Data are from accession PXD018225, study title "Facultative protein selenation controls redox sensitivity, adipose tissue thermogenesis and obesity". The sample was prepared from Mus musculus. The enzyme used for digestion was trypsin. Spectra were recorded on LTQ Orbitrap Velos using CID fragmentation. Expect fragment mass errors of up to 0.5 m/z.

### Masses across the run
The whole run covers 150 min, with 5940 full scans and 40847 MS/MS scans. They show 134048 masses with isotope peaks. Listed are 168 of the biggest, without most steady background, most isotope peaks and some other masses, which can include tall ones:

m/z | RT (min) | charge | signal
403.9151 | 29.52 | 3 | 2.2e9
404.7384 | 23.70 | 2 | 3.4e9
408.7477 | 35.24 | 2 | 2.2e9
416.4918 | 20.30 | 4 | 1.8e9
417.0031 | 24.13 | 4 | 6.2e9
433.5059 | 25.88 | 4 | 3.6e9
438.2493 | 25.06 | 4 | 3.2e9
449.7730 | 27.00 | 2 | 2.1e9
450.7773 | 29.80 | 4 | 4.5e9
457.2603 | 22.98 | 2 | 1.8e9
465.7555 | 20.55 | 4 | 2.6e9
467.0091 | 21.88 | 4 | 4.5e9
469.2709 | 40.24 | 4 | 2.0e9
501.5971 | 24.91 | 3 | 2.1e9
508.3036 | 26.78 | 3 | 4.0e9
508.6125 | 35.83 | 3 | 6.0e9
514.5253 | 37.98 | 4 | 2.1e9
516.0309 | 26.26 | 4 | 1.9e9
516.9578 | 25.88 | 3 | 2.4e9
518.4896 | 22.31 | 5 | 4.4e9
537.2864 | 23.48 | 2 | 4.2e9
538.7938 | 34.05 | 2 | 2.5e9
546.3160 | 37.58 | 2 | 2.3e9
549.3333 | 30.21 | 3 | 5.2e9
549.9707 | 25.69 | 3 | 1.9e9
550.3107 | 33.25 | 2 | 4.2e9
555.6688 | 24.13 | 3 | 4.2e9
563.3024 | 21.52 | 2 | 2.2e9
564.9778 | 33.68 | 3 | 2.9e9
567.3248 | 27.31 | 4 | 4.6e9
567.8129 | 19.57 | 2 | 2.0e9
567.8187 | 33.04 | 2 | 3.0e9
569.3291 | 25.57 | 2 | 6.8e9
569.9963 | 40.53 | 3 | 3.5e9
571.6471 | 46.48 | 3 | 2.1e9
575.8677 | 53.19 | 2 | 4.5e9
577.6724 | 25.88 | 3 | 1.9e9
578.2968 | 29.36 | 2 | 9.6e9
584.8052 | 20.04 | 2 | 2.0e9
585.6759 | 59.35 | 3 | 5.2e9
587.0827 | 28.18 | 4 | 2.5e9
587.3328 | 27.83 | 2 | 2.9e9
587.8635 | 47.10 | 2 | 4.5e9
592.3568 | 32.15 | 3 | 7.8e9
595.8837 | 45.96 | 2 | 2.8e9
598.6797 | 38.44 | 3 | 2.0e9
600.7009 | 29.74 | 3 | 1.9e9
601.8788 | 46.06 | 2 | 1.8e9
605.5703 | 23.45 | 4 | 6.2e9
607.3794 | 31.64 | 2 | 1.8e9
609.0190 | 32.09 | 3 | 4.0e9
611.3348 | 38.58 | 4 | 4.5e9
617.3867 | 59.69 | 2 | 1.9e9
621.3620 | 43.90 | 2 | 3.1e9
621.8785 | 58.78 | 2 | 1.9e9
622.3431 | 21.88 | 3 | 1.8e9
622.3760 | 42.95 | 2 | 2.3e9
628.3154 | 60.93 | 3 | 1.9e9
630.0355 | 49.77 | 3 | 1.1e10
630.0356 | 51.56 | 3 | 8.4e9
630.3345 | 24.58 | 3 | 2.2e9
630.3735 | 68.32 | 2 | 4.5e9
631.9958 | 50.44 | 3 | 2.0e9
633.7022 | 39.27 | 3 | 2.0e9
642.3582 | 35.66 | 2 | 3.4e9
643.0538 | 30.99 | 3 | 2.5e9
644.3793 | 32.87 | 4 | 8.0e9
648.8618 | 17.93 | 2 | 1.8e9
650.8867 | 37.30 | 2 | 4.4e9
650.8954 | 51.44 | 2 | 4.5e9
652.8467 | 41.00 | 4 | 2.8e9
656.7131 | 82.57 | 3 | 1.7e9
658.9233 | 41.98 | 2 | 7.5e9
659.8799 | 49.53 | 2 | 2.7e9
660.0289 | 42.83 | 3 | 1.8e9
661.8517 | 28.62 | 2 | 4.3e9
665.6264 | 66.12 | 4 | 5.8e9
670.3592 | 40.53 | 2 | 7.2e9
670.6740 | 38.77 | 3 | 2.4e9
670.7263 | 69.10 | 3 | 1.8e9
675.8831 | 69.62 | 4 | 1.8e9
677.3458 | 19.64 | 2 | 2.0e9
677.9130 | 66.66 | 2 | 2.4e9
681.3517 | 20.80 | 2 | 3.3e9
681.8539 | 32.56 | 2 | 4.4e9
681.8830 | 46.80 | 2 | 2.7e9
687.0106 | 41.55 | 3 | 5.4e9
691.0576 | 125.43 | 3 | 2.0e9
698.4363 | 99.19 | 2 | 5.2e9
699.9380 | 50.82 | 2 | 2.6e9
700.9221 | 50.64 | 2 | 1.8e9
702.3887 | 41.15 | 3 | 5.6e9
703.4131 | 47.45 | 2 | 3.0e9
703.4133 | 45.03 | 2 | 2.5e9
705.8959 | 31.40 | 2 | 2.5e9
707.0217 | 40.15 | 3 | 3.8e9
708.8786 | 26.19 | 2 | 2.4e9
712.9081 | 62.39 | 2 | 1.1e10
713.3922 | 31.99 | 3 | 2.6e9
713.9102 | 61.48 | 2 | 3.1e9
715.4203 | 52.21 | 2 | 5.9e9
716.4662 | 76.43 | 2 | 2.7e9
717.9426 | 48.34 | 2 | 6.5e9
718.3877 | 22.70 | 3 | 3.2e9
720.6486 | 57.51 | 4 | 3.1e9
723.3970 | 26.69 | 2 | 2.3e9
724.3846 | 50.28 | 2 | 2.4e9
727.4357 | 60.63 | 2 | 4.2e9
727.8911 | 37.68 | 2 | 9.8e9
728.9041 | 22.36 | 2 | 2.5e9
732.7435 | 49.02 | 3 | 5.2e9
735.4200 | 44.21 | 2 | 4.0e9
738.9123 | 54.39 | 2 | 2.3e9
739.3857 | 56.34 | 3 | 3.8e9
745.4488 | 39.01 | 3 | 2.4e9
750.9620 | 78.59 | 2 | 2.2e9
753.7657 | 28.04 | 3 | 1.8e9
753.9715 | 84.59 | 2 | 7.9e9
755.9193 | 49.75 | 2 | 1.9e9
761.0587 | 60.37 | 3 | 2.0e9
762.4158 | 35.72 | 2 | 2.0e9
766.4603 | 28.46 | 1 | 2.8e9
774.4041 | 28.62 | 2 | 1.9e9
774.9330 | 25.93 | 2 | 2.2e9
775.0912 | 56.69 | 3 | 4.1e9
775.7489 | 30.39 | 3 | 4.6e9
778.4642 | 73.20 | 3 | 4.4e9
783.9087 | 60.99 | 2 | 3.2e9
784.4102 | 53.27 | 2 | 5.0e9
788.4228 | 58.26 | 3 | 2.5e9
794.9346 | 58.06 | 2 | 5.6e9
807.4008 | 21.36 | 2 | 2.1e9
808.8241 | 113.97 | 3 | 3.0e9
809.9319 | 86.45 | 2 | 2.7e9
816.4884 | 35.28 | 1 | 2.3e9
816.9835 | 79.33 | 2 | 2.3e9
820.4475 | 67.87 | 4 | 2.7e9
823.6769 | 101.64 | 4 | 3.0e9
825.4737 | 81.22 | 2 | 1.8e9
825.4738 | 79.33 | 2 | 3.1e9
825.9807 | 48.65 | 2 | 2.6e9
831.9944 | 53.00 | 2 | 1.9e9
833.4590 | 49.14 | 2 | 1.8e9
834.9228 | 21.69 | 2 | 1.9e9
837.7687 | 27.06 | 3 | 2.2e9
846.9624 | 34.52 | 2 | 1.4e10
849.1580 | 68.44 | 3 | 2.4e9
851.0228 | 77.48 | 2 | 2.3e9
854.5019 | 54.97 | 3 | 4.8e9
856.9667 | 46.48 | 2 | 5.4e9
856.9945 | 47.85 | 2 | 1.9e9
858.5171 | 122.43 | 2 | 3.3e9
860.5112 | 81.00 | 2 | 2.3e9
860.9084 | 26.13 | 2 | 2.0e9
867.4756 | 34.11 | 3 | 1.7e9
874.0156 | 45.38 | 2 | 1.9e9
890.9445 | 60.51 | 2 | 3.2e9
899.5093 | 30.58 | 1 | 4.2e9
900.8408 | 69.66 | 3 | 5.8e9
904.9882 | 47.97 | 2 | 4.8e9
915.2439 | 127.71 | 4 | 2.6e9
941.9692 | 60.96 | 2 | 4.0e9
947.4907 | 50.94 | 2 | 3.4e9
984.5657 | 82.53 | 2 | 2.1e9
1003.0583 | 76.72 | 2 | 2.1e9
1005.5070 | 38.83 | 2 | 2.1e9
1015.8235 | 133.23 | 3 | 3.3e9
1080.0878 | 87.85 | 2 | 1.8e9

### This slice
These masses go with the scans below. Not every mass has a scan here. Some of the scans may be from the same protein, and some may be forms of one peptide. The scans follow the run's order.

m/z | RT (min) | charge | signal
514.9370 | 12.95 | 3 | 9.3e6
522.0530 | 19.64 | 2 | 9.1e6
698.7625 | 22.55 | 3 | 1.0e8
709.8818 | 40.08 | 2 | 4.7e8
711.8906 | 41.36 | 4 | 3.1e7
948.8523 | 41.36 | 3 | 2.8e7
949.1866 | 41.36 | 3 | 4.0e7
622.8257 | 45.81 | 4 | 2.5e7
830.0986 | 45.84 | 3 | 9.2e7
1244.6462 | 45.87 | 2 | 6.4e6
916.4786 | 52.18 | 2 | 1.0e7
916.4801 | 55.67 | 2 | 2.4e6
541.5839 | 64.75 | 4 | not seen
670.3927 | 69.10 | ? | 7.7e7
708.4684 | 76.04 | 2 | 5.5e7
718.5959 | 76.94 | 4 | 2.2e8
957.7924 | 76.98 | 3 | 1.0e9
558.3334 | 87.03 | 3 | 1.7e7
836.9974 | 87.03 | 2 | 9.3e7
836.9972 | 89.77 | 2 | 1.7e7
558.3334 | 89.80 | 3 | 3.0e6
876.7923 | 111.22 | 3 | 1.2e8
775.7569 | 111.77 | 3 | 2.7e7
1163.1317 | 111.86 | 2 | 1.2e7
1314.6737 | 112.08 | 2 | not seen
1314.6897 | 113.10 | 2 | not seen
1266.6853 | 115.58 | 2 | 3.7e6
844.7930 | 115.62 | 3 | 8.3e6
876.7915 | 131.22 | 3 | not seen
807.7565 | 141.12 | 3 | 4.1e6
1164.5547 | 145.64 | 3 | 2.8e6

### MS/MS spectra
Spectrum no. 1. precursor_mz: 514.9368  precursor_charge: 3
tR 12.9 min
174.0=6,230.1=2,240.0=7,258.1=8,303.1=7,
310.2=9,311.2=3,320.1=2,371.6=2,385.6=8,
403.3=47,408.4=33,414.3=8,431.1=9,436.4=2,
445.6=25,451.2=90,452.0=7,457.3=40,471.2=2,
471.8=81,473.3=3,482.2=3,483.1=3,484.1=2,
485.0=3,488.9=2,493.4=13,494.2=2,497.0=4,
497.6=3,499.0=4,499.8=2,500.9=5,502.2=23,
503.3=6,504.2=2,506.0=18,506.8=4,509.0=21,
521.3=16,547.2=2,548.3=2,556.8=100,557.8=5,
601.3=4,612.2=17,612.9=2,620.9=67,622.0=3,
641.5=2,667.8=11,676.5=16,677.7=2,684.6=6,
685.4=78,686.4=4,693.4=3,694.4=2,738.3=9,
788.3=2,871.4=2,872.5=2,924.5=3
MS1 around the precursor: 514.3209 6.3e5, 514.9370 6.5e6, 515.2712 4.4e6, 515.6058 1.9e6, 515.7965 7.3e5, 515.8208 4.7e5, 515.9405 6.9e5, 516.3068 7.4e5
Peak annotations: y_3^2+ = 310.2, y_6^2+ = 471.8, y_7^2+ = 521.3, y_8^2+ = 556.8, y_9^2+ = 620.9, y_9^3+ = 414.3, y_10^2+ = 685.4, b_1 = 174.0, b_2 = 303.1, b_3 = 431.1, b_4 = 502.2, b_6 = 738.3, b_9^2+ = 506.0, y_5^2+ or a_3 = 403.3, b_10^3+ or y_10^3+ = 457.3, y_9-18^2+ or y_9-17^2+ = 612.2, precursor-18^3+ = 509.0, b_4 13C = 503.3
Interpretation: [Acetyl]-MEQAVHGESK[TMT6plex]R
Est. probability: 0.99
Protein: Sterol-4-alpha-carboxylate 3-dehydrogenase, decarboxylating (Nsdhl, Q9R1J0)

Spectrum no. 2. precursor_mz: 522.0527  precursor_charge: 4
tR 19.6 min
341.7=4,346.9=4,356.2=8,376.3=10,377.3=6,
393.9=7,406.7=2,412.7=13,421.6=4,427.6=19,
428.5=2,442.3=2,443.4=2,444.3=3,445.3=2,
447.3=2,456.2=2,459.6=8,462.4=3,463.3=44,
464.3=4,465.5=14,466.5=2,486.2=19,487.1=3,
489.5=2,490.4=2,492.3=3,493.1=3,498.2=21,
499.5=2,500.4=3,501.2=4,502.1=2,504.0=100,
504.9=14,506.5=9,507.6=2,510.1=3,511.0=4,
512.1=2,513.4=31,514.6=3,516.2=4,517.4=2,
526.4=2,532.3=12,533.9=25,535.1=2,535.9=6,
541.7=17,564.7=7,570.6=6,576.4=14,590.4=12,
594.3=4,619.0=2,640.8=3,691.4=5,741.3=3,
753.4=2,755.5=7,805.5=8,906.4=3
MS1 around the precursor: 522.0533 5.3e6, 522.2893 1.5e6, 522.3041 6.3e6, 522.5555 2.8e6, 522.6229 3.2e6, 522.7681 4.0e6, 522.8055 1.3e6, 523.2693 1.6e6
Peak annotations: y_1 = 376.3, y_2 = 463.3, y_3 = 576.4, y_4 = 691.4, y_5 = 805.5, y_6 = 906.4, b_7^2+ = 465.5, b_8^2+ = 533.9, b_8^3+ = 356.2, b_9^2+ = 590.4, b_10^3+ = 427.6, b_12^3+ = 504.0, b_13^3+ = 541.7, y_2 13C = 464.3
Interpretation: [TMT6plex]-RGQVTGTHLTNDISK[TMT6plex]
Est. probability: 0.95
Protein: Sterol-4-alpha-carboxylate 3-dehydrogenase, decarboxylating (Nsdhl, Q9R1J0)

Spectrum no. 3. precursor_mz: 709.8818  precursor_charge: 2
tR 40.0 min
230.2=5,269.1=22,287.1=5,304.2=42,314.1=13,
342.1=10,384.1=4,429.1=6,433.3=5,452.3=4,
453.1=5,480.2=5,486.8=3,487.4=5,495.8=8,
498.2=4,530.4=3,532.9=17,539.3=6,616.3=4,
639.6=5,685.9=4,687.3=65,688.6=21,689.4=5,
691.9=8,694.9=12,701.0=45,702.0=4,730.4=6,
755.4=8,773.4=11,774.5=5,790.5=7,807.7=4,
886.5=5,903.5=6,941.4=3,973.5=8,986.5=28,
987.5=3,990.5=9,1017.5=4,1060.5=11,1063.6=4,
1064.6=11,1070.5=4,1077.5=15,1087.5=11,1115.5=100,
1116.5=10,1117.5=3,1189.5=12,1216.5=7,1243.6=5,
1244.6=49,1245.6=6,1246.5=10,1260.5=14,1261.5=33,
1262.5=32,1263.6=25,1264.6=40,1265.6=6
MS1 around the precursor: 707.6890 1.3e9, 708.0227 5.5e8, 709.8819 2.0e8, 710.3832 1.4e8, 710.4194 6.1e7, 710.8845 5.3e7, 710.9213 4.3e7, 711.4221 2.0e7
Peak annotations: y_2 = 304.2, y_3 = 433.3, y_4 = 790.5, y_5 = 903.5, y_5^2+ = 452.3, y_6 = 990.5, y_6^2+ = 495.8, y_7 = 1077.5, y_7^2+ = 539.3, b_2 = 342.1, b_3 = 429.1, b_6 = 986.5, b_7 = 1115.5, b_8 = 1244.6, y_2-17 = 287.1, y_4-17 = 773.4, y_5-17 = 886.5, y_6-17 = 973.5, y_7-17 = 1060.5, b_4-18 = 498.2, a_2 = 314.1, a_7 = 1087.5, precursor-18^2+ = 701.0, y_4-17 13C = 774.5, b_6 13C = 987.5, b_7 13C = 1116.5, b_8 13C = 1245.6
Interpretation: C[Nethylmaleimide]LSSLK[TMT6plex]EER
Est. probability: 0.99
Protein: 6-phosphogluconate dehydrogenase, decarboxylating (Pgd, Q9DCD0)

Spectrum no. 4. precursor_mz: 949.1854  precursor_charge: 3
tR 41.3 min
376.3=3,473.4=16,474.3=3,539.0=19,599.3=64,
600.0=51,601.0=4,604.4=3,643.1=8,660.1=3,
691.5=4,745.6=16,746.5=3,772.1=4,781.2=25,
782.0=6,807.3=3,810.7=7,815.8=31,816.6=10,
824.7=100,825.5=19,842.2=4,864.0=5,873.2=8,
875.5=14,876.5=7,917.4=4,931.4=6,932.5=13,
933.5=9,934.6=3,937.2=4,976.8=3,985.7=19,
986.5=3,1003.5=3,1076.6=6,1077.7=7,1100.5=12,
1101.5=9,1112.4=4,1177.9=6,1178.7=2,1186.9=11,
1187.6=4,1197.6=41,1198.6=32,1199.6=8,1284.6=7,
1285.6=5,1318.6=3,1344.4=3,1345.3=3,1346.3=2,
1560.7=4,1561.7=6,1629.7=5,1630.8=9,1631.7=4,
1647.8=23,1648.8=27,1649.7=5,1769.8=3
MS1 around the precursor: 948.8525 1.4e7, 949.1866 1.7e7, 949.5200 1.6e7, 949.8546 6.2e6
Peak annotations: y_1 = 376.3, y_2 = 473.4, y_3 = 604.4, y_4 = 691.5, y_6 = 875.5, y_7 = 932.5, y_8 = 1003.5, y_9 = 1100.5, y_10 = 1197.6, y_10^2+ = 599.3, y_11 = 1284.6, y_11^2+ = 643.1, b_5 = 1076.6, b_5^2+ = 539.0, b_7 = 1318.6, b_7^2+ = 660.1, b_9^2+ = 745.6, b_10 = 1560.7, b_10^2+ = 781.2, b_11 = 1647.8, b_11^2+ = 824.7, b_12^2+ = 873.2, b_15^2+ = 985.7, b_17^2+ = 1077.7, b_19^2+ = 1186.9, b_12-18^2+ = 864.0, y_2 13C = 474.3, y_6 13C = 876.5, y_7 13C = 933.5, y_9 13C = 1101.5, y_10 13C = 1198.6, y_11 13C = 1285.6, b_11 13C = 1648.8
Interpretation: [TMT6plex]-K[TMT6plex]NLFDNQGNASPPAGPSSMPK[TMT6plex] at M+1
Est. probability: 0.98
Protein: FYN-binding protein 1 (Fyb1, O35601)

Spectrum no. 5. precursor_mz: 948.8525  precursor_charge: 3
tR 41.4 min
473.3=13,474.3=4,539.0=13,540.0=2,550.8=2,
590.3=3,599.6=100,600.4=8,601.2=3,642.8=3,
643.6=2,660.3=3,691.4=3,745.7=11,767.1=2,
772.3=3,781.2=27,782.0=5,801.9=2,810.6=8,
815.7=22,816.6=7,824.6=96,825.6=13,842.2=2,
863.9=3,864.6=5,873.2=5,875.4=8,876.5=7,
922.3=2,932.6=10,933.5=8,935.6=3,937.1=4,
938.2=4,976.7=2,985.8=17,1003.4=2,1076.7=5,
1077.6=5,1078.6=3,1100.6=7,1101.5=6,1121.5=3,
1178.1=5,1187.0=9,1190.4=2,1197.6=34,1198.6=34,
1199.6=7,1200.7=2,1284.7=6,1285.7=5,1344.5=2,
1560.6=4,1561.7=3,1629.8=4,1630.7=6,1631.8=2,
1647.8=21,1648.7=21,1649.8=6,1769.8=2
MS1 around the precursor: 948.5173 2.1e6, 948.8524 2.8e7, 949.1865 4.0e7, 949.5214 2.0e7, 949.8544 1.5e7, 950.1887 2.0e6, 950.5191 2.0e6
Peak annotations: y_2 = 473.3, y_4 = 691.4, y_6 = 875.4, y_7 = 932.6, y_8 = 1003.4, y_9 = 1100.6, y_9^2+ = 550.8, y_10 = 1197.6, y_10^2+ = 599.6, y_11 = 1284.7, y_11^2+ = 642.8, b_5 = 1076.7, b_5^2+ = 539.0, b_9^2+ = 745.7, b_10 = 1560.6, b_10^2+ = 781.2, b_11 = 1647.8, b_11^2+ = 824.6, b_12^2+ = 873.2, b_15^2+ = 985.8, b_17^2+ = 1077.6, b_19^2+ = 1187.0, b_11-18 = 1629.8, b_11-18^2+ = 815.7, y_2 13C = 474.3, y_11 13C = 1285.7, b_10 13C = 1561.7, b_11 13C = 1648.7
Interpretation: [TMT6plex]-K[TMT6plex]NLFDNQGNASPPAGPSSMPK[TMT6plex]
Est. probability: 0.99
Protein: FYN-binding protein 1 (Fyb1, O35601)

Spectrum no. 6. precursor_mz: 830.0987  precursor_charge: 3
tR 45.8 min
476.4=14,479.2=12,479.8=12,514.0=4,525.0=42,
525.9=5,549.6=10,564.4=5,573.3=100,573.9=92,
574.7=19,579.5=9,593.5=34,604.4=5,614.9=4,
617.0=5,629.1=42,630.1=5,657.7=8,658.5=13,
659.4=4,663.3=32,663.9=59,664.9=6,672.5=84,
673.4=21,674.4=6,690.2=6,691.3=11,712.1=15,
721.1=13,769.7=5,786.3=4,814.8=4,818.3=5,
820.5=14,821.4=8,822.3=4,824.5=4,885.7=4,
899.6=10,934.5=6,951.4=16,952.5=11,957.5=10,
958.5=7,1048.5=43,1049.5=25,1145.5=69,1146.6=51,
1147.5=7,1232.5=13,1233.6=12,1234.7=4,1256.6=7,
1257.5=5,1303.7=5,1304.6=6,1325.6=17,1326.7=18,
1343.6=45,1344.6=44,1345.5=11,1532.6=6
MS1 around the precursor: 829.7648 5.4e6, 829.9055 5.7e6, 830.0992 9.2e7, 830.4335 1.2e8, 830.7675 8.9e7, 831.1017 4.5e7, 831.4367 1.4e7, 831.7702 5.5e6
Peak annotations: y_3 = 604.4, y_4 = 691.3, y_6 = 951.4, y_6^2+ = 476.4, y_7 = 1048.5, y_7^2+ = 525.0, y_8 = 1145.5, y_8^2+ = 573.3, y_9 = 1232.5, y_9^2+ = 617.0, y_10 = 1303.7, b_6 = 820.5, b_7 = 957.5, b_7^2+ = 479.2, b_8^2+ = 593.5, b_9 = 1256.6, b_9^2+ = 629.1, b_10 = 1343.6, b_10^2+ = 672.5, b_11^2+ = 721.1, b_13^2+ = 818.3, b_10-18 = 1325.6, b_10-18^2+ = 663.3, b_14^2+ or y_13-18^2+ = 899.6, b_6 13C = 821.4, y_6 13C = 952.5, b_7 13C = 958.5, y_7 13C = 1049.5, y_8 13C = 1146.6, y_9 13C = 1233.6, b_9 13C = 1257.5, b_10 13C = 1344.6
Interpretation: [TMT6plex]-GVSTVFHC[Nethylmaleimide]ASPPPYSNNK[TMT6plex]
Est. probability: 0.99
Protein: Sterol-4-alpha-carboxylate 3-dehydrogenase, decarboxylating (Nsdhl, Q9R1J0)

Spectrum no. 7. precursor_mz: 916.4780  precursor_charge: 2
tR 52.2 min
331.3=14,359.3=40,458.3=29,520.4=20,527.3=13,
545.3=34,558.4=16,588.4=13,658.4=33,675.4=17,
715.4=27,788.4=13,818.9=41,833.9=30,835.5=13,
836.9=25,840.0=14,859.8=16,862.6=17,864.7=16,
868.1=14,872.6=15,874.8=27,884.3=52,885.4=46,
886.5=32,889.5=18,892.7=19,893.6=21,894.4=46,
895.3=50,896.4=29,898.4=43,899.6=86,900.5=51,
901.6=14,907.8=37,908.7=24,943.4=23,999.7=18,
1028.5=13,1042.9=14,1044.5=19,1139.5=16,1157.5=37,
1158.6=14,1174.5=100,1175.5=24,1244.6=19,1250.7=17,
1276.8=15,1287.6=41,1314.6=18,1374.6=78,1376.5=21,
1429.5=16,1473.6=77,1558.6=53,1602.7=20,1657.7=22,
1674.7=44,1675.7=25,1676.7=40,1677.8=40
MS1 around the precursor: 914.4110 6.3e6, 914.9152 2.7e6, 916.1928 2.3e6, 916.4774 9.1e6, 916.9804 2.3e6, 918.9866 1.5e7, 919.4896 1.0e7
Peak annotations: y_5 = 588.4, y_6 = 675.4, y_7 = 788.4, y_8 = 889.5, y_10 = 1174.5, y_11 = 1287.6, y_12 = 1374.6, y_13 = 1473.6, b_1 = 359.3, b_2 = 458.3, b_3 = 545.3, b_4 = 658.4, b_5 = 715.4, b_6 = 943.4, b_7 = 1044.5, b_8 = 1157.5, b_9 = 1244.6, b_11 = 1429.5, b_12 = 1558.6, b_13 = 1657.7, b_3-18 = 527.3, b_8-18 = 1139.5, precursor-18^2+ = 907.8, b_8 13C = 1158.6, y_10 13C = 1175.5
Interpretation: [TMT6plex]-EVSLGC[Nethylmaleimide]TLSGQEVR
Est. probability: 0.99
Protein: Beta-2-syntrophin (Sntb2, Q61235)

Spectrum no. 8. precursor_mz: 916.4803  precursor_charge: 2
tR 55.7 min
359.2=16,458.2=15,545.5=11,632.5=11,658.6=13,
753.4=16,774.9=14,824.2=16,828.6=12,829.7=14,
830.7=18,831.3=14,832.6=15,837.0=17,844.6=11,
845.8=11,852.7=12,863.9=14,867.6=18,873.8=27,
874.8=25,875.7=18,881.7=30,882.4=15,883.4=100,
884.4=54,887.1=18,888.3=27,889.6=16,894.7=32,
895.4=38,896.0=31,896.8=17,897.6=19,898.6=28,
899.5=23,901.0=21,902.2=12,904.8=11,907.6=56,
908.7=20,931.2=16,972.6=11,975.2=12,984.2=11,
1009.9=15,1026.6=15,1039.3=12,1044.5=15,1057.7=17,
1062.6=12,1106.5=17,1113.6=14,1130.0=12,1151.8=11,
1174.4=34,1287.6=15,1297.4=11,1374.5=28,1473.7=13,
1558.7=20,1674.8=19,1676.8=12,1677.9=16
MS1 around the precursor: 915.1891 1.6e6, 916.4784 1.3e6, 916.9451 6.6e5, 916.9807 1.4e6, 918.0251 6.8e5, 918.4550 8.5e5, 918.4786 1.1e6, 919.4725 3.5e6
The same precursor as scan 7, but 3 min later. Shared peaks include scan 7's b_2, b_3, b_7, b_12, y_10, y_11, y_12 and y_13.
Peak annotations: y_10 = 1174.4, y_11 = 1287.6, y_12 = 1374.5, y_13 = 1473.7, b_1 = 359.2, b_2 = 458.2, b_3 = 545.5, b_7 = 1044.5, b_12 = 1558.7, precursor-18^2+ = 907.6
Interpretation: [TMT6plex]-EVSLGC[Nethylmaleimide]TLSGQEVR
Est. probability: 0.99
Protein: Beta-2-syntrophin (Sntb2, Q61235)

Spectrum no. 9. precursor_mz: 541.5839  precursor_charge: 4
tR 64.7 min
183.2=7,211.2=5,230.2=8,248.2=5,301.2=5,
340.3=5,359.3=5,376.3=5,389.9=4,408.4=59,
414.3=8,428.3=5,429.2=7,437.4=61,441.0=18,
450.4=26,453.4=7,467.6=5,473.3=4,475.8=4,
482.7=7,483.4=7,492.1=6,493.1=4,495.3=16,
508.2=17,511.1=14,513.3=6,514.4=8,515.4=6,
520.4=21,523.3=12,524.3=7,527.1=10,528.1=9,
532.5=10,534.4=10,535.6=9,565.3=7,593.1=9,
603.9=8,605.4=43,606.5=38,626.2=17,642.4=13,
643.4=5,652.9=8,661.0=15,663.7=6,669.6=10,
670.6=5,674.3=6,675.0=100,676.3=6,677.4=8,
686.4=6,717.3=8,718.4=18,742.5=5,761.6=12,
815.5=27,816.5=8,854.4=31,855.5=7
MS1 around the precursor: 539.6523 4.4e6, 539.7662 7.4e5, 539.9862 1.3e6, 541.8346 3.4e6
Peak annotations: y_4 = 534.4, y_5 = 605.4, y_6 = 718.4, y_7^2+ = 408.4, y_9^3+ = 437.4, y_11^2+ = 761.6, y_11^3+ = 508.2, b_1 = 301.2, b_2 = 414.3, b_4 = 642.4, b_6 = 854.4, b_8^2+ = 675.0, b_8^3+ = 450.4, b_10^3+ = 520.4, b_12^3+ = 593.1, b_13^3+ = 626.2, y_7 or b_11^2+ = 815.5, b_4 13C = 643.4, b_6 13C = 855.5
Interpretation: [TMT6plex]-ALEVPDK[TMT6plex]HPLAFVIR
Est. probability: 0.99
Protein: Large ribosomal subunit protein uL30-like 1 (Rpl7l1, Q9D8M4)

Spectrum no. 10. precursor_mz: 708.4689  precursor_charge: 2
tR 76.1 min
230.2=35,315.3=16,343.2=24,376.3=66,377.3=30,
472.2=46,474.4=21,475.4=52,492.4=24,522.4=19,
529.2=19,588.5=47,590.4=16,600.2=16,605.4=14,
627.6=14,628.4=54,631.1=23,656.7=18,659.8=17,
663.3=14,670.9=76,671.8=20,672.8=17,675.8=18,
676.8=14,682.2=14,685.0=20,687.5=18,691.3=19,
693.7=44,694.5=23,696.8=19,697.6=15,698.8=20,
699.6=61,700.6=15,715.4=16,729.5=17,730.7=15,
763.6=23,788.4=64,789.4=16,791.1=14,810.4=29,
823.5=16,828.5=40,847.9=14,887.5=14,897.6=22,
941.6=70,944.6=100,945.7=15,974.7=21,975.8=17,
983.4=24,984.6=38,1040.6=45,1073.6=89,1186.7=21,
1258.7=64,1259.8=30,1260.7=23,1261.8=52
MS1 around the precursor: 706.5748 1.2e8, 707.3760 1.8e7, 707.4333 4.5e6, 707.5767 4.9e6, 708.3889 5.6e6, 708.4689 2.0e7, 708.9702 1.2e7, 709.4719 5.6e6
Peak annotations: y_1 = 376.3, y_2 = 475.4, y_3 = 588.5, y_5 = 788.4, y_6 = 887.5, y_7 = 944.6, y_8 = 1073.6, b_1 = 343.2, b_2 = 472.2, b_3 = 529.2, b_4 = 628.4, b_5 = 715.4, b_6 = 828.5, b_7 = 941.6, b_8 = 1040.6, b_6-18 = 810.4, a_1 = 315.3, precursor-18^2+ = 699.6, y_5 13C = 789.4, y_7 13C = 945.7
Interpretation: [TMT6plex]-IEGVSLLVK[TMT6plex]
Est. probability: 0.99
Protein: Large ribosomal subunit protein uL30-like 1 (Rpl7l1, Q9D8M4)

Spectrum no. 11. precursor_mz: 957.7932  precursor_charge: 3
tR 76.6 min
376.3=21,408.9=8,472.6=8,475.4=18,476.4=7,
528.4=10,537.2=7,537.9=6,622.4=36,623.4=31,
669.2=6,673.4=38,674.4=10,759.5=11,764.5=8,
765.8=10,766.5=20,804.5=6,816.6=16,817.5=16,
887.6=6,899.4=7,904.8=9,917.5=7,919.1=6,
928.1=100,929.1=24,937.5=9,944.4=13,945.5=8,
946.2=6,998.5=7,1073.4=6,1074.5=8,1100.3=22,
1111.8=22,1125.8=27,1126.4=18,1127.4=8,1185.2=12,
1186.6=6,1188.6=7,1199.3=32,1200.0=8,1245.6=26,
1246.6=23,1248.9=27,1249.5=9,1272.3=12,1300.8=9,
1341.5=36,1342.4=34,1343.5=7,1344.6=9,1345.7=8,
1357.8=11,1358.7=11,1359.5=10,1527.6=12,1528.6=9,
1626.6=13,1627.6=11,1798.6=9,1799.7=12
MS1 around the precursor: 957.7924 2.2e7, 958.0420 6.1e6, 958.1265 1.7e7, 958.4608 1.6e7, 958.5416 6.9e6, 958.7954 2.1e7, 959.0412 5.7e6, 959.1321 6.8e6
Peak annotations: y_1 = 376.3, y_2 = 475.4, y_3 = 622.4, y_4 = 759.5, y_5 = 816.6, y_5^2+ = 408.9, y_6 = 887.6, y_7 = 944.4, y_8^2+ = 537.2, y_9 = 1188.6, y_10 = 1245.6, y_11 = 1344.6, y_12^2+ = 765.8, y_14^2+ = 937.5, y_16^2+ = 1100.3, y_20^2+ = 1272.3, b_5 = 673.4, b_7 = 998.5, b_9 = 1341.5, b_10 = 1527.6, b_10^2+ = 764.5, b_11 = 1626.6, b_13 = 1798.6, b_18^2+ = 1125.8, b_19^2+ = 1199.3, b_20^2+ = 1248.9, y_2 13C = 476.4, b_5 13C = 674.4, y_7 13C = 945.5, y_10 13C = 1246.6, b_9 13C = 1342.4, y_11 13C = 1345.7, b_10 13C = 1528.6, b_11 13C = 1627.6, b_13 13C = 1799.7
Interpretation: [TMT6plex]-VGTGEPC[Nethylmaleimide]C[Nethylmaleimide]DWVGDEGAGHFVK[TMT6plex]
Est. probability: 0.99
Protein: 6-phosphogluconate dehydrogenase, decarboxylating (Pgd, Q9DCD0)

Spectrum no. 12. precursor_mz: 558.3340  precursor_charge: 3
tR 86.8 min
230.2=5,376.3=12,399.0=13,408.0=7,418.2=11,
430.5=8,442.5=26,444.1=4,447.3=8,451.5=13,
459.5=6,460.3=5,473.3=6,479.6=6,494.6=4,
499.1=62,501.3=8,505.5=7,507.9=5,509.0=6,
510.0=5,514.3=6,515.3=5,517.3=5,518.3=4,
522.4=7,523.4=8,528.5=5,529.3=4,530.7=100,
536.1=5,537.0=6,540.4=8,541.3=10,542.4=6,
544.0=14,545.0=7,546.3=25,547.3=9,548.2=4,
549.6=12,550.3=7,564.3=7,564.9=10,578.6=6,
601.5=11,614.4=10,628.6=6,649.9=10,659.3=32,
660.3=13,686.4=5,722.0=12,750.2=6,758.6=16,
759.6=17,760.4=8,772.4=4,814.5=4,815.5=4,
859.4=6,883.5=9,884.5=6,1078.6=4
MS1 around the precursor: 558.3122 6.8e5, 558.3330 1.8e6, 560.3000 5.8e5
Peak annotations: y_4 = 418.2, y_5 = 546.3, y_6 = 659.3, y_7 = 772.4, y_8 = 859.4, y_8^2+ = 430.5, y_10^2+ = 530.7, b_3 = 501.3, b_4 = 614.4, b_6 = 814.5, b_7^2+ = 451.5, b_8^2+ = 507.9, b_10^2+ = 628.6, b_7-18 = 883.5, b_7-18^2+ = 442.5, b_8-18^2+ = 499.1, a_3 = 473.3, y_5 13C = 547.3, y_6 13C = 660.3, b_7-18 13C = 884.5
Interpretation: [TMT6plex]-TLGLTVSLIQDAGR
Est. probability: 0.99
Protein: Peptidyl-tRNA hydrolase 2, mitochondrial (Ptrh2, Q8R2Y8)

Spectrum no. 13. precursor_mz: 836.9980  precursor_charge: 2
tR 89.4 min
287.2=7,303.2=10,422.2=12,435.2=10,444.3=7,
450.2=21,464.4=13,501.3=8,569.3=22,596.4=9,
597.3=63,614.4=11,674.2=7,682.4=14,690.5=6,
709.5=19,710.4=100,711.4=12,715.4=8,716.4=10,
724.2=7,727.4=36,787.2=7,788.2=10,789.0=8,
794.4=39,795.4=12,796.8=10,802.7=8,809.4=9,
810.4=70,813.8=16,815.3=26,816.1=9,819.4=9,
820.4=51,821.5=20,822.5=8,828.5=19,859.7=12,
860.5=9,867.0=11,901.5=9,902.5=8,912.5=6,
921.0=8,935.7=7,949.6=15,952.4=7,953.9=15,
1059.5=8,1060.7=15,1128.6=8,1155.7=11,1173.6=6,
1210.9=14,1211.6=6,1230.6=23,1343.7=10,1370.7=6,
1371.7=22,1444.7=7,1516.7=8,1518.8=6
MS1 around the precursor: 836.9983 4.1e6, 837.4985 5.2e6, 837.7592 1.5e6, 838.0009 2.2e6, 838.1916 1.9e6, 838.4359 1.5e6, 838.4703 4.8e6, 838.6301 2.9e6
Same neutral mass as scan 12, in a different charge state, but 3 min later. Shared peaks include scan 12's b_3, b_4 and y_8.
Peak annotations: y_8 = 859.7, y_10 = 1059.5, b_2 = 444.3, b_3 = 501.3, b_4 = 614.4, b_5 = 715.4, b_7 = 901.5, b_11 = 1370.7, y_11-17 = 1155.7, y_12-18 = 1211.6, b_4-18 = 596.4, y_3 or a_1 = 303.2
Interpretation: [TMT6plex]-TLGLTVSLIQDAGR
Est. probability: 0.90
Protein: Peptidyl-tRNA hydrolase 2, mitochondrial (Ptrh2, Q8R2Y8)

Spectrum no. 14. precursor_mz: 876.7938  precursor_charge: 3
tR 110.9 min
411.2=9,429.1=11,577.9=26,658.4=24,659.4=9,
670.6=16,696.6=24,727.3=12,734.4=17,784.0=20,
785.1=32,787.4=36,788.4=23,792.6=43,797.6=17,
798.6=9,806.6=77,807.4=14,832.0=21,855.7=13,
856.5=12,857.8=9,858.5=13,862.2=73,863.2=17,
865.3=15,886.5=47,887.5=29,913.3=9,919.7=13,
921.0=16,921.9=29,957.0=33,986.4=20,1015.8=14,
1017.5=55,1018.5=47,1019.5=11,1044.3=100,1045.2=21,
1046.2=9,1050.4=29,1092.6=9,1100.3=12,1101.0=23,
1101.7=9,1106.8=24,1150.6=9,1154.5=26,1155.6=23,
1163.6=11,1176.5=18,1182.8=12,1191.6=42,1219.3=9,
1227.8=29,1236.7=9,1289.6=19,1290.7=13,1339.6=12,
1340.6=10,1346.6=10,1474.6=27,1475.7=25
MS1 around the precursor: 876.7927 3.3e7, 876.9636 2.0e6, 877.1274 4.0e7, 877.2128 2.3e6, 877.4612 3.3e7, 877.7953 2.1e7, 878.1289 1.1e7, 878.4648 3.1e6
Peak annotations: y_5 = 658.4, y_6 = 787.4, y_7 = 886.5, y_8 = 1017.5, y_9 = 1154.5, y_9^2+ = 577.9, y_11 = 1339.6, y_11^2+ = 670.6, y_12^2+ = 727.3, b_9 = 1176.5, b_10 = 1289.6, b_11 = 1346.6, b_12 = 1474.6, b_13^2+ = 806.6, b_15^2+ = 921.9, b_18^2+ = 1106.8, b_19^2+ = 1163.6, b_20^2+ = 1227.8, y_18^2+ or b_16^2+ = 986.4, y_5 13C = 659.4, y_6 13C = 788.4, y_7 13C = 887.5, y_9 13C = 1155.6, b_10 13C = 1290.7, y_11 13C = 1340.6, b_12 13C = 1475.7
Interpretation: [TMT6plex]-C[Nethylmaleimide]TVIGGSGFLGQHMVEQLLER
Est. probability: 0.99
Protein: Sterol-4-alpha-carboxylate 3-dehydrogenase, decarboxylating (Nsdhl, Q9R1J0)

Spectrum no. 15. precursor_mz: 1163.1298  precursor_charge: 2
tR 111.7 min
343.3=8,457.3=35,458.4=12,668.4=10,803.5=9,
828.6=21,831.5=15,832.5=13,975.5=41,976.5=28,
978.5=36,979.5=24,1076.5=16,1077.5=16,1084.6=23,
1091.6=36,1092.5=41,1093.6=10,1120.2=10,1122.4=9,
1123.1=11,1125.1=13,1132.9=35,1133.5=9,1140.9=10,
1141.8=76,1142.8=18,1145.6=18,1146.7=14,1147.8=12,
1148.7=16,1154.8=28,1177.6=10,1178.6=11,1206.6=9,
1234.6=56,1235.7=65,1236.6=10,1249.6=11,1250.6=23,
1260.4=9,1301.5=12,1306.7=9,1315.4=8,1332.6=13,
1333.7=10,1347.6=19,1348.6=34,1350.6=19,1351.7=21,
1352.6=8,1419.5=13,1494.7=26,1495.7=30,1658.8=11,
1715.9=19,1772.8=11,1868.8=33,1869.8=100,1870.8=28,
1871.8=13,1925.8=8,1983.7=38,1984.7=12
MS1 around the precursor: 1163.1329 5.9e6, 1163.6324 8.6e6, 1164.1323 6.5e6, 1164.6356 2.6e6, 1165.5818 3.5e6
Peak annotations: y_8 = 975.5, y_9 = 1076.5, y_10 = 1177.6, y_11 = 1234.6, y_12 = 1347.6, y_13 = 1494.7, y_17 = 1868.8, b_1 = 343.3, b_2 = 457.3, b_5 = 668.4, b_6 = 831.5, b_7 = 978.5, b_8 = 1091.6, b_9 = 1148.7, b_10 = 1249.6, b_11 = 1350.6, b_11-18 = 1332.6, b_2 13C = 458.4, y_8 13C = 976.5, b_7 13C = 979.5, b_11-18 13C = 1333.7, y_13 13C = 1495.7
Interpretation: [TMT6plex]-LNPGGYFIGTTPNSFELIR
Est. probability: 0.99
Protein: mRNA cap guanine-N(7) methyltransferase (Rnmt, Q9D0L8)

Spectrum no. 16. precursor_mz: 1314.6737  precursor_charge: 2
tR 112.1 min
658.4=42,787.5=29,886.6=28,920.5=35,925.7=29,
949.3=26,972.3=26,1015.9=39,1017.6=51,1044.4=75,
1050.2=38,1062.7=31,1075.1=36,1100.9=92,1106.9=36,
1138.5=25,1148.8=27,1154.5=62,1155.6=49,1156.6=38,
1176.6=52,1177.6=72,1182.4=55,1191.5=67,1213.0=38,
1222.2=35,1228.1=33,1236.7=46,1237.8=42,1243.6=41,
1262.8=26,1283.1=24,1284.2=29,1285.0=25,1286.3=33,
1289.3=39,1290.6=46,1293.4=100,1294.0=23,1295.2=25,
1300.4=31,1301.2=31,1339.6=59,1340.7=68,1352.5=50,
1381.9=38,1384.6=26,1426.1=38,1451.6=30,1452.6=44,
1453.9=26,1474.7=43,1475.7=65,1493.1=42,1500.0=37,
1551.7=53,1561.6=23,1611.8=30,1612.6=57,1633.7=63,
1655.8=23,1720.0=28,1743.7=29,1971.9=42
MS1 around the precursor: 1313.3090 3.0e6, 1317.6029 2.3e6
Same neutral mass as scan 14, at another charge. The peaks in common include scan 14's b_9, b_12, y_6, y_7, y_8, y_9 and y_11.
Peak annotations: y_6 = 787.5, y_7 = 886.6, y_8 = 1017.6, y_9 = 1154.5, y_11 = 1339.6, y_12 = 1452.6, y_15 = 1743.7, b_7 = 972.3, b_9 = 1176.6, b_12 = 1474.7, b_13 = 1611.8, b_17^2+ = 1050.2, a_9 = 1148.8, y_5 or b_3 = 658.4, y_9 13C = 1155.6
Interpretation: [TMT6plex]-C[Nethylmaleimide]TVIGGSGFLGQHMVEQLLER
Est. probability: 0.90
Protein: Sterol-4-alpha-carboxylate 3-dehydrogenase, decarboxylating (Nsdhl, Q9R1J0)

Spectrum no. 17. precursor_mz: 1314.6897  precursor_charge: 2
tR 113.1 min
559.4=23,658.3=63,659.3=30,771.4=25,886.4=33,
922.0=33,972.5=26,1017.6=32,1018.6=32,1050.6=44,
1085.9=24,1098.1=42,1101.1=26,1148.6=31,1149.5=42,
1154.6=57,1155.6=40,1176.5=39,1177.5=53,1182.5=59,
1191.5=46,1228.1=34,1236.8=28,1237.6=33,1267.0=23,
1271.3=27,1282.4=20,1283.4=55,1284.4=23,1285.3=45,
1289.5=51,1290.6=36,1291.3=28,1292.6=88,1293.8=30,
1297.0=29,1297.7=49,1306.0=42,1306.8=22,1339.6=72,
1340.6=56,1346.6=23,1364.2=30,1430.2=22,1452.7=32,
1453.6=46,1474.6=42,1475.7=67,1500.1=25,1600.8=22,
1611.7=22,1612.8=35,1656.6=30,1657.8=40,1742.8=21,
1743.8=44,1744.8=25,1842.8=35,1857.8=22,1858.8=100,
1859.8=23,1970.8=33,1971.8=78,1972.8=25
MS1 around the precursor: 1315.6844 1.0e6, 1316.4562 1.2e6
Same neutral mass as scan 14, in a different charge state, but 2 min later. Recurring here: scan 14's b_9, b_10, b_11, b_12, y_7, y_8, y_9 and y_11.
Peak annotations: y_7 = 886.4, y_8 = 1017.6, y_9 = 1154.6, y_10 = 1282.4, y_11 = 1339.6, y_12 = 1452.7, y_14 = 1656.6, y_15 = 1743.8, y_17 = 1857.8, y_20^2+ = 1085.9, b_2 = 559.4, b_4 = 771.4, b_7 = 972.5, b_9 = 1176.5, b_10 = 1289.5, b_11 = 1346.6, b_12 = 1474.6, b_13 = 1611.7, b_14 = 1742.8, y_5 or b_3 = 658.3, y_18 or b_16 = 1970.8, precursor-18^2+ = 1306.0, y_9 13C = 1155.6, b_10 13C = 1290.6, y_11 13C = 1340.6, y_15 13C = 1744.8
Interpretation: [TMT6plex]-C[Nethylmaleimide]TVIGGSGFLGQHMVEQLLER
Est. probability: 0.99
Protein: Sterol-4-alpha-carboxylate 3-dehydrogenase, decarboxylating (Nsdhl, Q9R1J0)

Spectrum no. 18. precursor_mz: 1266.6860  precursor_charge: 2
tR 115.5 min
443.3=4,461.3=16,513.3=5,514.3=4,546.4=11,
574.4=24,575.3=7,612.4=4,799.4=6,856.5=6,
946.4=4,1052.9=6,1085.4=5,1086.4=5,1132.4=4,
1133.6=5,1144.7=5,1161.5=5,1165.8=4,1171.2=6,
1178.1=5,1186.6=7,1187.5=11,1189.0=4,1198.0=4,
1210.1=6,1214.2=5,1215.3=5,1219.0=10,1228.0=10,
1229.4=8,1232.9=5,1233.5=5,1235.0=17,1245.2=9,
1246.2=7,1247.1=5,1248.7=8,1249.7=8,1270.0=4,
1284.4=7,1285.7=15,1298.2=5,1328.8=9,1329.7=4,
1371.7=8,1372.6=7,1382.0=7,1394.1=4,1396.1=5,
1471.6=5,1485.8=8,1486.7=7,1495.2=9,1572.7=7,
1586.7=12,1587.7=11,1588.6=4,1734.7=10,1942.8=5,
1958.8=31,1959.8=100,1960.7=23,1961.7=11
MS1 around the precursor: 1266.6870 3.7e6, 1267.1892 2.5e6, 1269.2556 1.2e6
Peak annotations: y_5 = 513.3, y_6 = 612.4, y_8 = 856.5, y_11 = 1187.5, y_13 = 1371.7, y_14 = 1485.8, y_15 = 1586.7, y_18 = 1958.8, b_3 = 461.3, b_4 = 574.4, b_6 = 799.4, b_7 = 946.4, b_9 = 1161.5, b_10 = 1248.7, b_3-18 = 443.3, b_9-17 = 1144.7, b_11-17 = 1328.8, a_4 = 546.4, a_9 = 1133.6, b_4 13C = 575.3, b_11-17 13C = 1329.7, y_13 13C = 1372.6, y_14 13C = 1486.7, y_15 13C = 1587.7
Interpretation: [TMT6plex]-GSSIPQFTNSPTMVIMVGLPAR
Est. probability: 0.99
Protein: 6-phosphofructo-2-kinase/fructose-2,6-bisphosphatase 1 (Pfkfb1, P70266)

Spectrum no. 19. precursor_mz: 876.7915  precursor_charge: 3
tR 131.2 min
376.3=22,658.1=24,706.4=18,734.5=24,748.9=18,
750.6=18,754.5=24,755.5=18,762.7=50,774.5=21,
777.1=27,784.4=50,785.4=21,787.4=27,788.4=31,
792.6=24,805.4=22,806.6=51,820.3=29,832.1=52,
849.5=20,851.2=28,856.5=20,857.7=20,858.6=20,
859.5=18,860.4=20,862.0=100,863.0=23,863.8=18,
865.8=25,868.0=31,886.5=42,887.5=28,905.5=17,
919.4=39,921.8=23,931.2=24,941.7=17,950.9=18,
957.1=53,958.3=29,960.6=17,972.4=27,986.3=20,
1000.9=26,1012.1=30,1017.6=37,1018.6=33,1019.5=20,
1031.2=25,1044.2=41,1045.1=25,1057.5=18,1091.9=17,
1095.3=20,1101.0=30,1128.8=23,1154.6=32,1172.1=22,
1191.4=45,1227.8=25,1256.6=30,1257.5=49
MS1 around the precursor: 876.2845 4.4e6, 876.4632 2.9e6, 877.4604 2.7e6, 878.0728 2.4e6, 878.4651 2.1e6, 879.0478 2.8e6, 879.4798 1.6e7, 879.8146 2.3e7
Same precursor as scan 14, but 20 min later. The peaks in common include that scan's b_13^2+, b_15^2+, b_20^2+, y_6, y_7, y_8 and y_9.
Peak annotations: y_6 = 787.4, y_7 = 886.5, y_8 = 1017.6, y_9 = 1154.6, b_7 = 972.4, b_13^2+ = 806.6, b_15^2+ = 921.8, b_20^2+ = 1227.8, y_18^2+ or b_16^2+ = 986.3, y_7 13C = 887.5
Interpretation: [TMT6plex]-C[Nethylmaleimide]TVIGGSGFLGQHMVEQLLER
Est. probability: 0.90
Protein: Sterol-4-alpha-carboxylate 3-dehydrogenase, decarboxylating (Nsdhl, Q9R1J0)

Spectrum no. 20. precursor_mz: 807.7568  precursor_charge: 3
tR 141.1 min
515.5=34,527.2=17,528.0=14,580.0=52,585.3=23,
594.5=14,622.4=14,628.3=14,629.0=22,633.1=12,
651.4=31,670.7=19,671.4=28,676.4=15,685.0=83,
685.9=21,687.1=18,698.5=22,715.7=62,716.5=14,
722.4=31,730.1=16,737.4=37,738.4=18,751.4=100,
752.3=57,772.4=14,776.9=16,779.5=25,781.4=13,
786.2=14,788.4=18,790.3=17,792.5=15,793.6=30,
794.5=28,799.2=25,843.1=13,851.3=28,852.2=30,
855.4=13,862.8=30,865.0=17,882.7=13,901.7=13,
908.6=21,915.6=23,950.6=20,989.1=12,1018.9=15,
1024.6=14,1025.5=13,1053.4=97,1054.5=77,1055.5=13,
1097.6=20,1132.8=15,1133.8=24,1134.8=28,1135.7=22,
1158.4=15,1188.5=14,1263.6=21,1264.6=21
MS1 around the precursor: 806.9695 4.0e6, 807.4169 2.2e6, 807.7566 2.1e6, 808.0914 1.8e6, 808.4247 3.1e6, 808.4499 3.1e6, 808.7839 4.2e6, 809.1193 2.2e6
Peak annotations: y_8 = 1053.4, y_10 = 1263.6, y_14^2+ = 862.8, b_3 = 585.3, b_4 = 698.5, b_7^2+ = 515.5, b_8 = 1158.4, b_8^2+ = 580.0, b_9^2+ = 628.3, b_10^2+ = 685.0, b_14^2+ = 950.6, b_5-18 = 781.4, y_8 13C = 1054.5, y_10 13C = 1264.6
Interpretation: [TMT6plex]-AFHITN[Deamidated]DEPIPFWTFLSR
Est. probability: 0.45
Protein: Sterol-4-alpha-carboxylate 3-dehydrogenase, decarboxylating (Nsdhl, Q9R1J0), if the peptide is right

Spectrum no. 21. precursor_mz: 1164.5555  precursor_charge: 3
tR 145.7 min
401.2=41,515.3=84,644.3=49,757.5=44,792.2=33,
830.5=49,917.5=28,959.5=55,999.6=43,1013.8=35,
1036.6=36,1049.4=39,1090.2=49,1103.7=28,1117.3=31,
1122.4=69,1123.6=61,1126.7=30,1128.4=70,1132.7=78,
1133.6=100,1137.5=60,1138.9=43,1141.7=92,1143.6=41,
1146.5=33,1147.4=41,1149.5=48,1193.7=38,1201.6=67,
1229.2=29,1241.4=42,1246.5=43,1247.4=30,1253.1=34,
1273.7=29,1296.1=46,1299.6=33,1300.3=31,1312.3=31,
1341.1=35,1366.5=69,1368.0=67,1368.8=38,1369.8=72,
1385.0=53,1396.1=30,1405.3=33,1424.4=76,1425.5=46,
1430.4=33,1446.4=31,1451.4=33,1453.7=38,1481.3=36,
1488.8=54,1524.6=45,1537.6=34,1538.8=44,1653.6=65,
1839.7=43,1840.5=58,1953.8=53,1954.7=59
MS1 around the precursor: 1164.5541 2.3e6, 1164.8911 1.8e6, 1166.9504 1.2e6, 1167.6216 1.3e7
Peak annotations: y_3 = 401.2, y_4 = 515.3, y_5 = 644.3, y_6 = 757.5, y_8 = 999.6, y_9 = 1128.4, y_10 = 1241.4, y_12 = 1369.8, y_14 = 1537.6, b_6 = 830.5, b_7 = 959.5, b_8 = 1122.4, b_10 = 1366.5, b_11 = 1453.7, b_12 = 1524.6, b_13 = 1653.6, b_15 = 1839.7, b_16 = 1953.8, b_19^2+ = 1090.2, b_22^2+ = 1246.5, b_24^2+ = 1368.0, b_25^2+ = 1424.4, b_26^2+ = 1488.8, b_15 13C = 1840.5, b_16 13C = 1954.7
Interpretation: [TMT6plex]-MAVDALEYDESAEDANPAGALEEILENPER at M+1
Est. probability: 0.98
Protein: Transcription elongation factor SPT6 (Supt6h, Q62383)

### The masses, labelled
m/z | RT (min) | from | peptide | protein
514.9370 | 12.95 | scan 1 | [Acetyl]-MEQAVHGESK[TMT6plex]R | Nsdhl
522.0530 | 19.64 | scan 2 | [TMT6plex]-RGQVTGTHLTNDISK[TMT6plex] | Nsdhl
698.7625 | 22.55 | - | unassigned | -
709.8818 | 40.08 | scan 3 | C[Nethylmaleimide]LSSLK[TMT6plex]EER | Pgd
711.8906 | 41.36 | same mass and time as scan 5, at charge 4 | [TMT6plex]-K[TMT6plex]NLFDNQGNASPPAGPSSMPK[TMT6plex] | Fyb1
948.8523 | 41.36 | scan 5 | [TMT6plex]-K[TMT6plex]NLFDNQGNASPPAGPSSMPK[TMT6plex] | Fyb1
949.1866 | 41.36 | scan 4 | [TMT6plex]-K[TMT6plex]NLFDNQGNASPPAGPSSMPK[TMT6plex] at M+1 | Fyb1
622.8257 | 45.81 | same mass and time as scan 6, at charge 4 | [TMT6plex]-GVSTVFHC[Nethylmaleimide]ASPPPYSNNK[TMT6plex] | Nsdhl
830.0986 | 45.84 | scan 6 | [TMT6plex]-GVSTVFHC[Nethylmaleimide]ASPPPYSNNK[TMT6plex] | Nsdhl
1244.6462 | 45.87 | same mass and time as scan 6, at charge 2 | [TMT6plex]-GVSTVFHC[Nethylmaleimide]ASPPPYSNNK[TMT6plex] | Nsdhl
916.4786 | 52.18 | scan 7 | [TMT6plex]-EVSLGC[Nethylmaleimide]TLSGQEVR | Sntb2
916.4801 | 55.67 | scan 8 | [TMT6plex]-EVSLGC[Nethylmaleimide]TLSGQEVR | Sntb2
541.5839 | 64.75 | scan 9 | [TMT6plex]-ALEVPDK[TMT6plex]HPLAFVIR | Rpl7l1
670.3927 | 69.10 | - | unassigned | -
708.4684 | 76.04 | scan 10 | [TMT6plex]-IEGVSLLVK[TMT6plex] | Rpl7l1
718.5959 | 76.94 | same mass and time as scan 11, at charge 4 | [TMT6plex]-VGTGEPC[Nethylmaleimide]C[Nethylmaleimide]DWVGDEGAGHFVK[TMT6plex] | Pgd
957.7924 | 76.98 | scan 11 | [TMT6plex]-VGTGEPC[Nethylmaleimide]C[Nethylmaleimide]DWVGDEGAGHFVK[TMT6plex] | Pgd
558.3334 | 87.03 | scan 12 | [TMT6plex]-TLGLTVSLIQDAGR | Ptrh2
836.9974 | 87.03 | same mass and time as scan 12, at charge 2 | [TMT6plex]-TLGLTVSLIQDAGR | Ptrh2
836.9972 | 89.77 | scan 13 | [TMT6plex]-TLGLTVSLIQDAGR | Ptrh2
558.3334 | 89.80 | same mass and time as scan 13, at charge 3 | [TMT6plex]-TLGLTVSLIQDAGR | Ptrh2
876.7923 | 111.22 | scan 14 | [TMT6plex]-C[Nethylmaleimide]TVIGGSGFLGQHMVEQLLER | Nsdhl
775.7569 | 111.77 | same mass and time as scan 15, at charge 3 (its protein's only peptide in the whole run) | [TMT6plex]-LNPGGYFIGTTPNSFELIR | Rnmt (rests on one peptide)
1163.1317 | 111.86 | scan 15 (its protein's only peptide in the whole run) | [TMT6plex]-LNPGGYFIGTTPNSFELIR | Rnmt (rests on one peptide)
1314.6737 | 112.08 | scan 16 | [TMT6plex]-C[Nethylmaleimide]TVIGGSGFLGQHMVEQLLER | Nsdhl
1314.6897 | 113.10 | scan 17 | [TMT6plex]-C[Nethylmaleimide]TVIGGSGFLGQHMVEQLLER | Nsdhl
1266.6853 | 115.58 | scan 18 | [TMT6plex]-GSSIPQFTNSPTMVIMVGLPAR | Pfkfb1
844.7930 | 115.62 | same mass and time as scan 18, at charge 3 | [TMT6plex]-GSSIPQFTNSPTMVIMVGLPAR | Pfkfb1
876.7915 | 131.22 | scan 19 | [TMT6plex]-C[Nethylmaleimide]TVIGGSGFLGQHMVEQLLER | Nsdhl
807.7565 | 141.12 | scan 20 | [TMT6plex]-AFHITN[Deamidated]DEPIPFWTFLSR (only a guess) | Nsdhl, if the peptide is right
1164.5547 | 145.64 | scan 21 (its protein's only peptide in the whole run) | [TMT6plex]-MAVDALEYDESAEDANPAGALEEILENPER at M+1 | Supt6h (rests on one peptide)

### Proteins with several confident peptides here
- Scans 1, 2, 6, 14, 16, 17 and 19: 4 peptides of Sterol-4-alpha-carboxylate 3-dehydrogenase, decarboxylating (Nsdhl, Q9R1J0). These scans cover residues 1-25, 29-49 and 86-103 of its 362 residues. Scan 20 may belong here too.
- Scans 3 and 11: 2 peptides of 6-phosphogluconate dehydrogenase, decarboxylating (Pgd, Q9DCD0). These scans cover residues 164-184 and 289-297 of its 483 residues.
- Scans 9 and 10: 2 peptides of Large ribosomal subunit protein uL30-like 1 (Rpl7l1, Q9D8M4). These scans cover residues 78-92 and 96-104 of its 246 residues.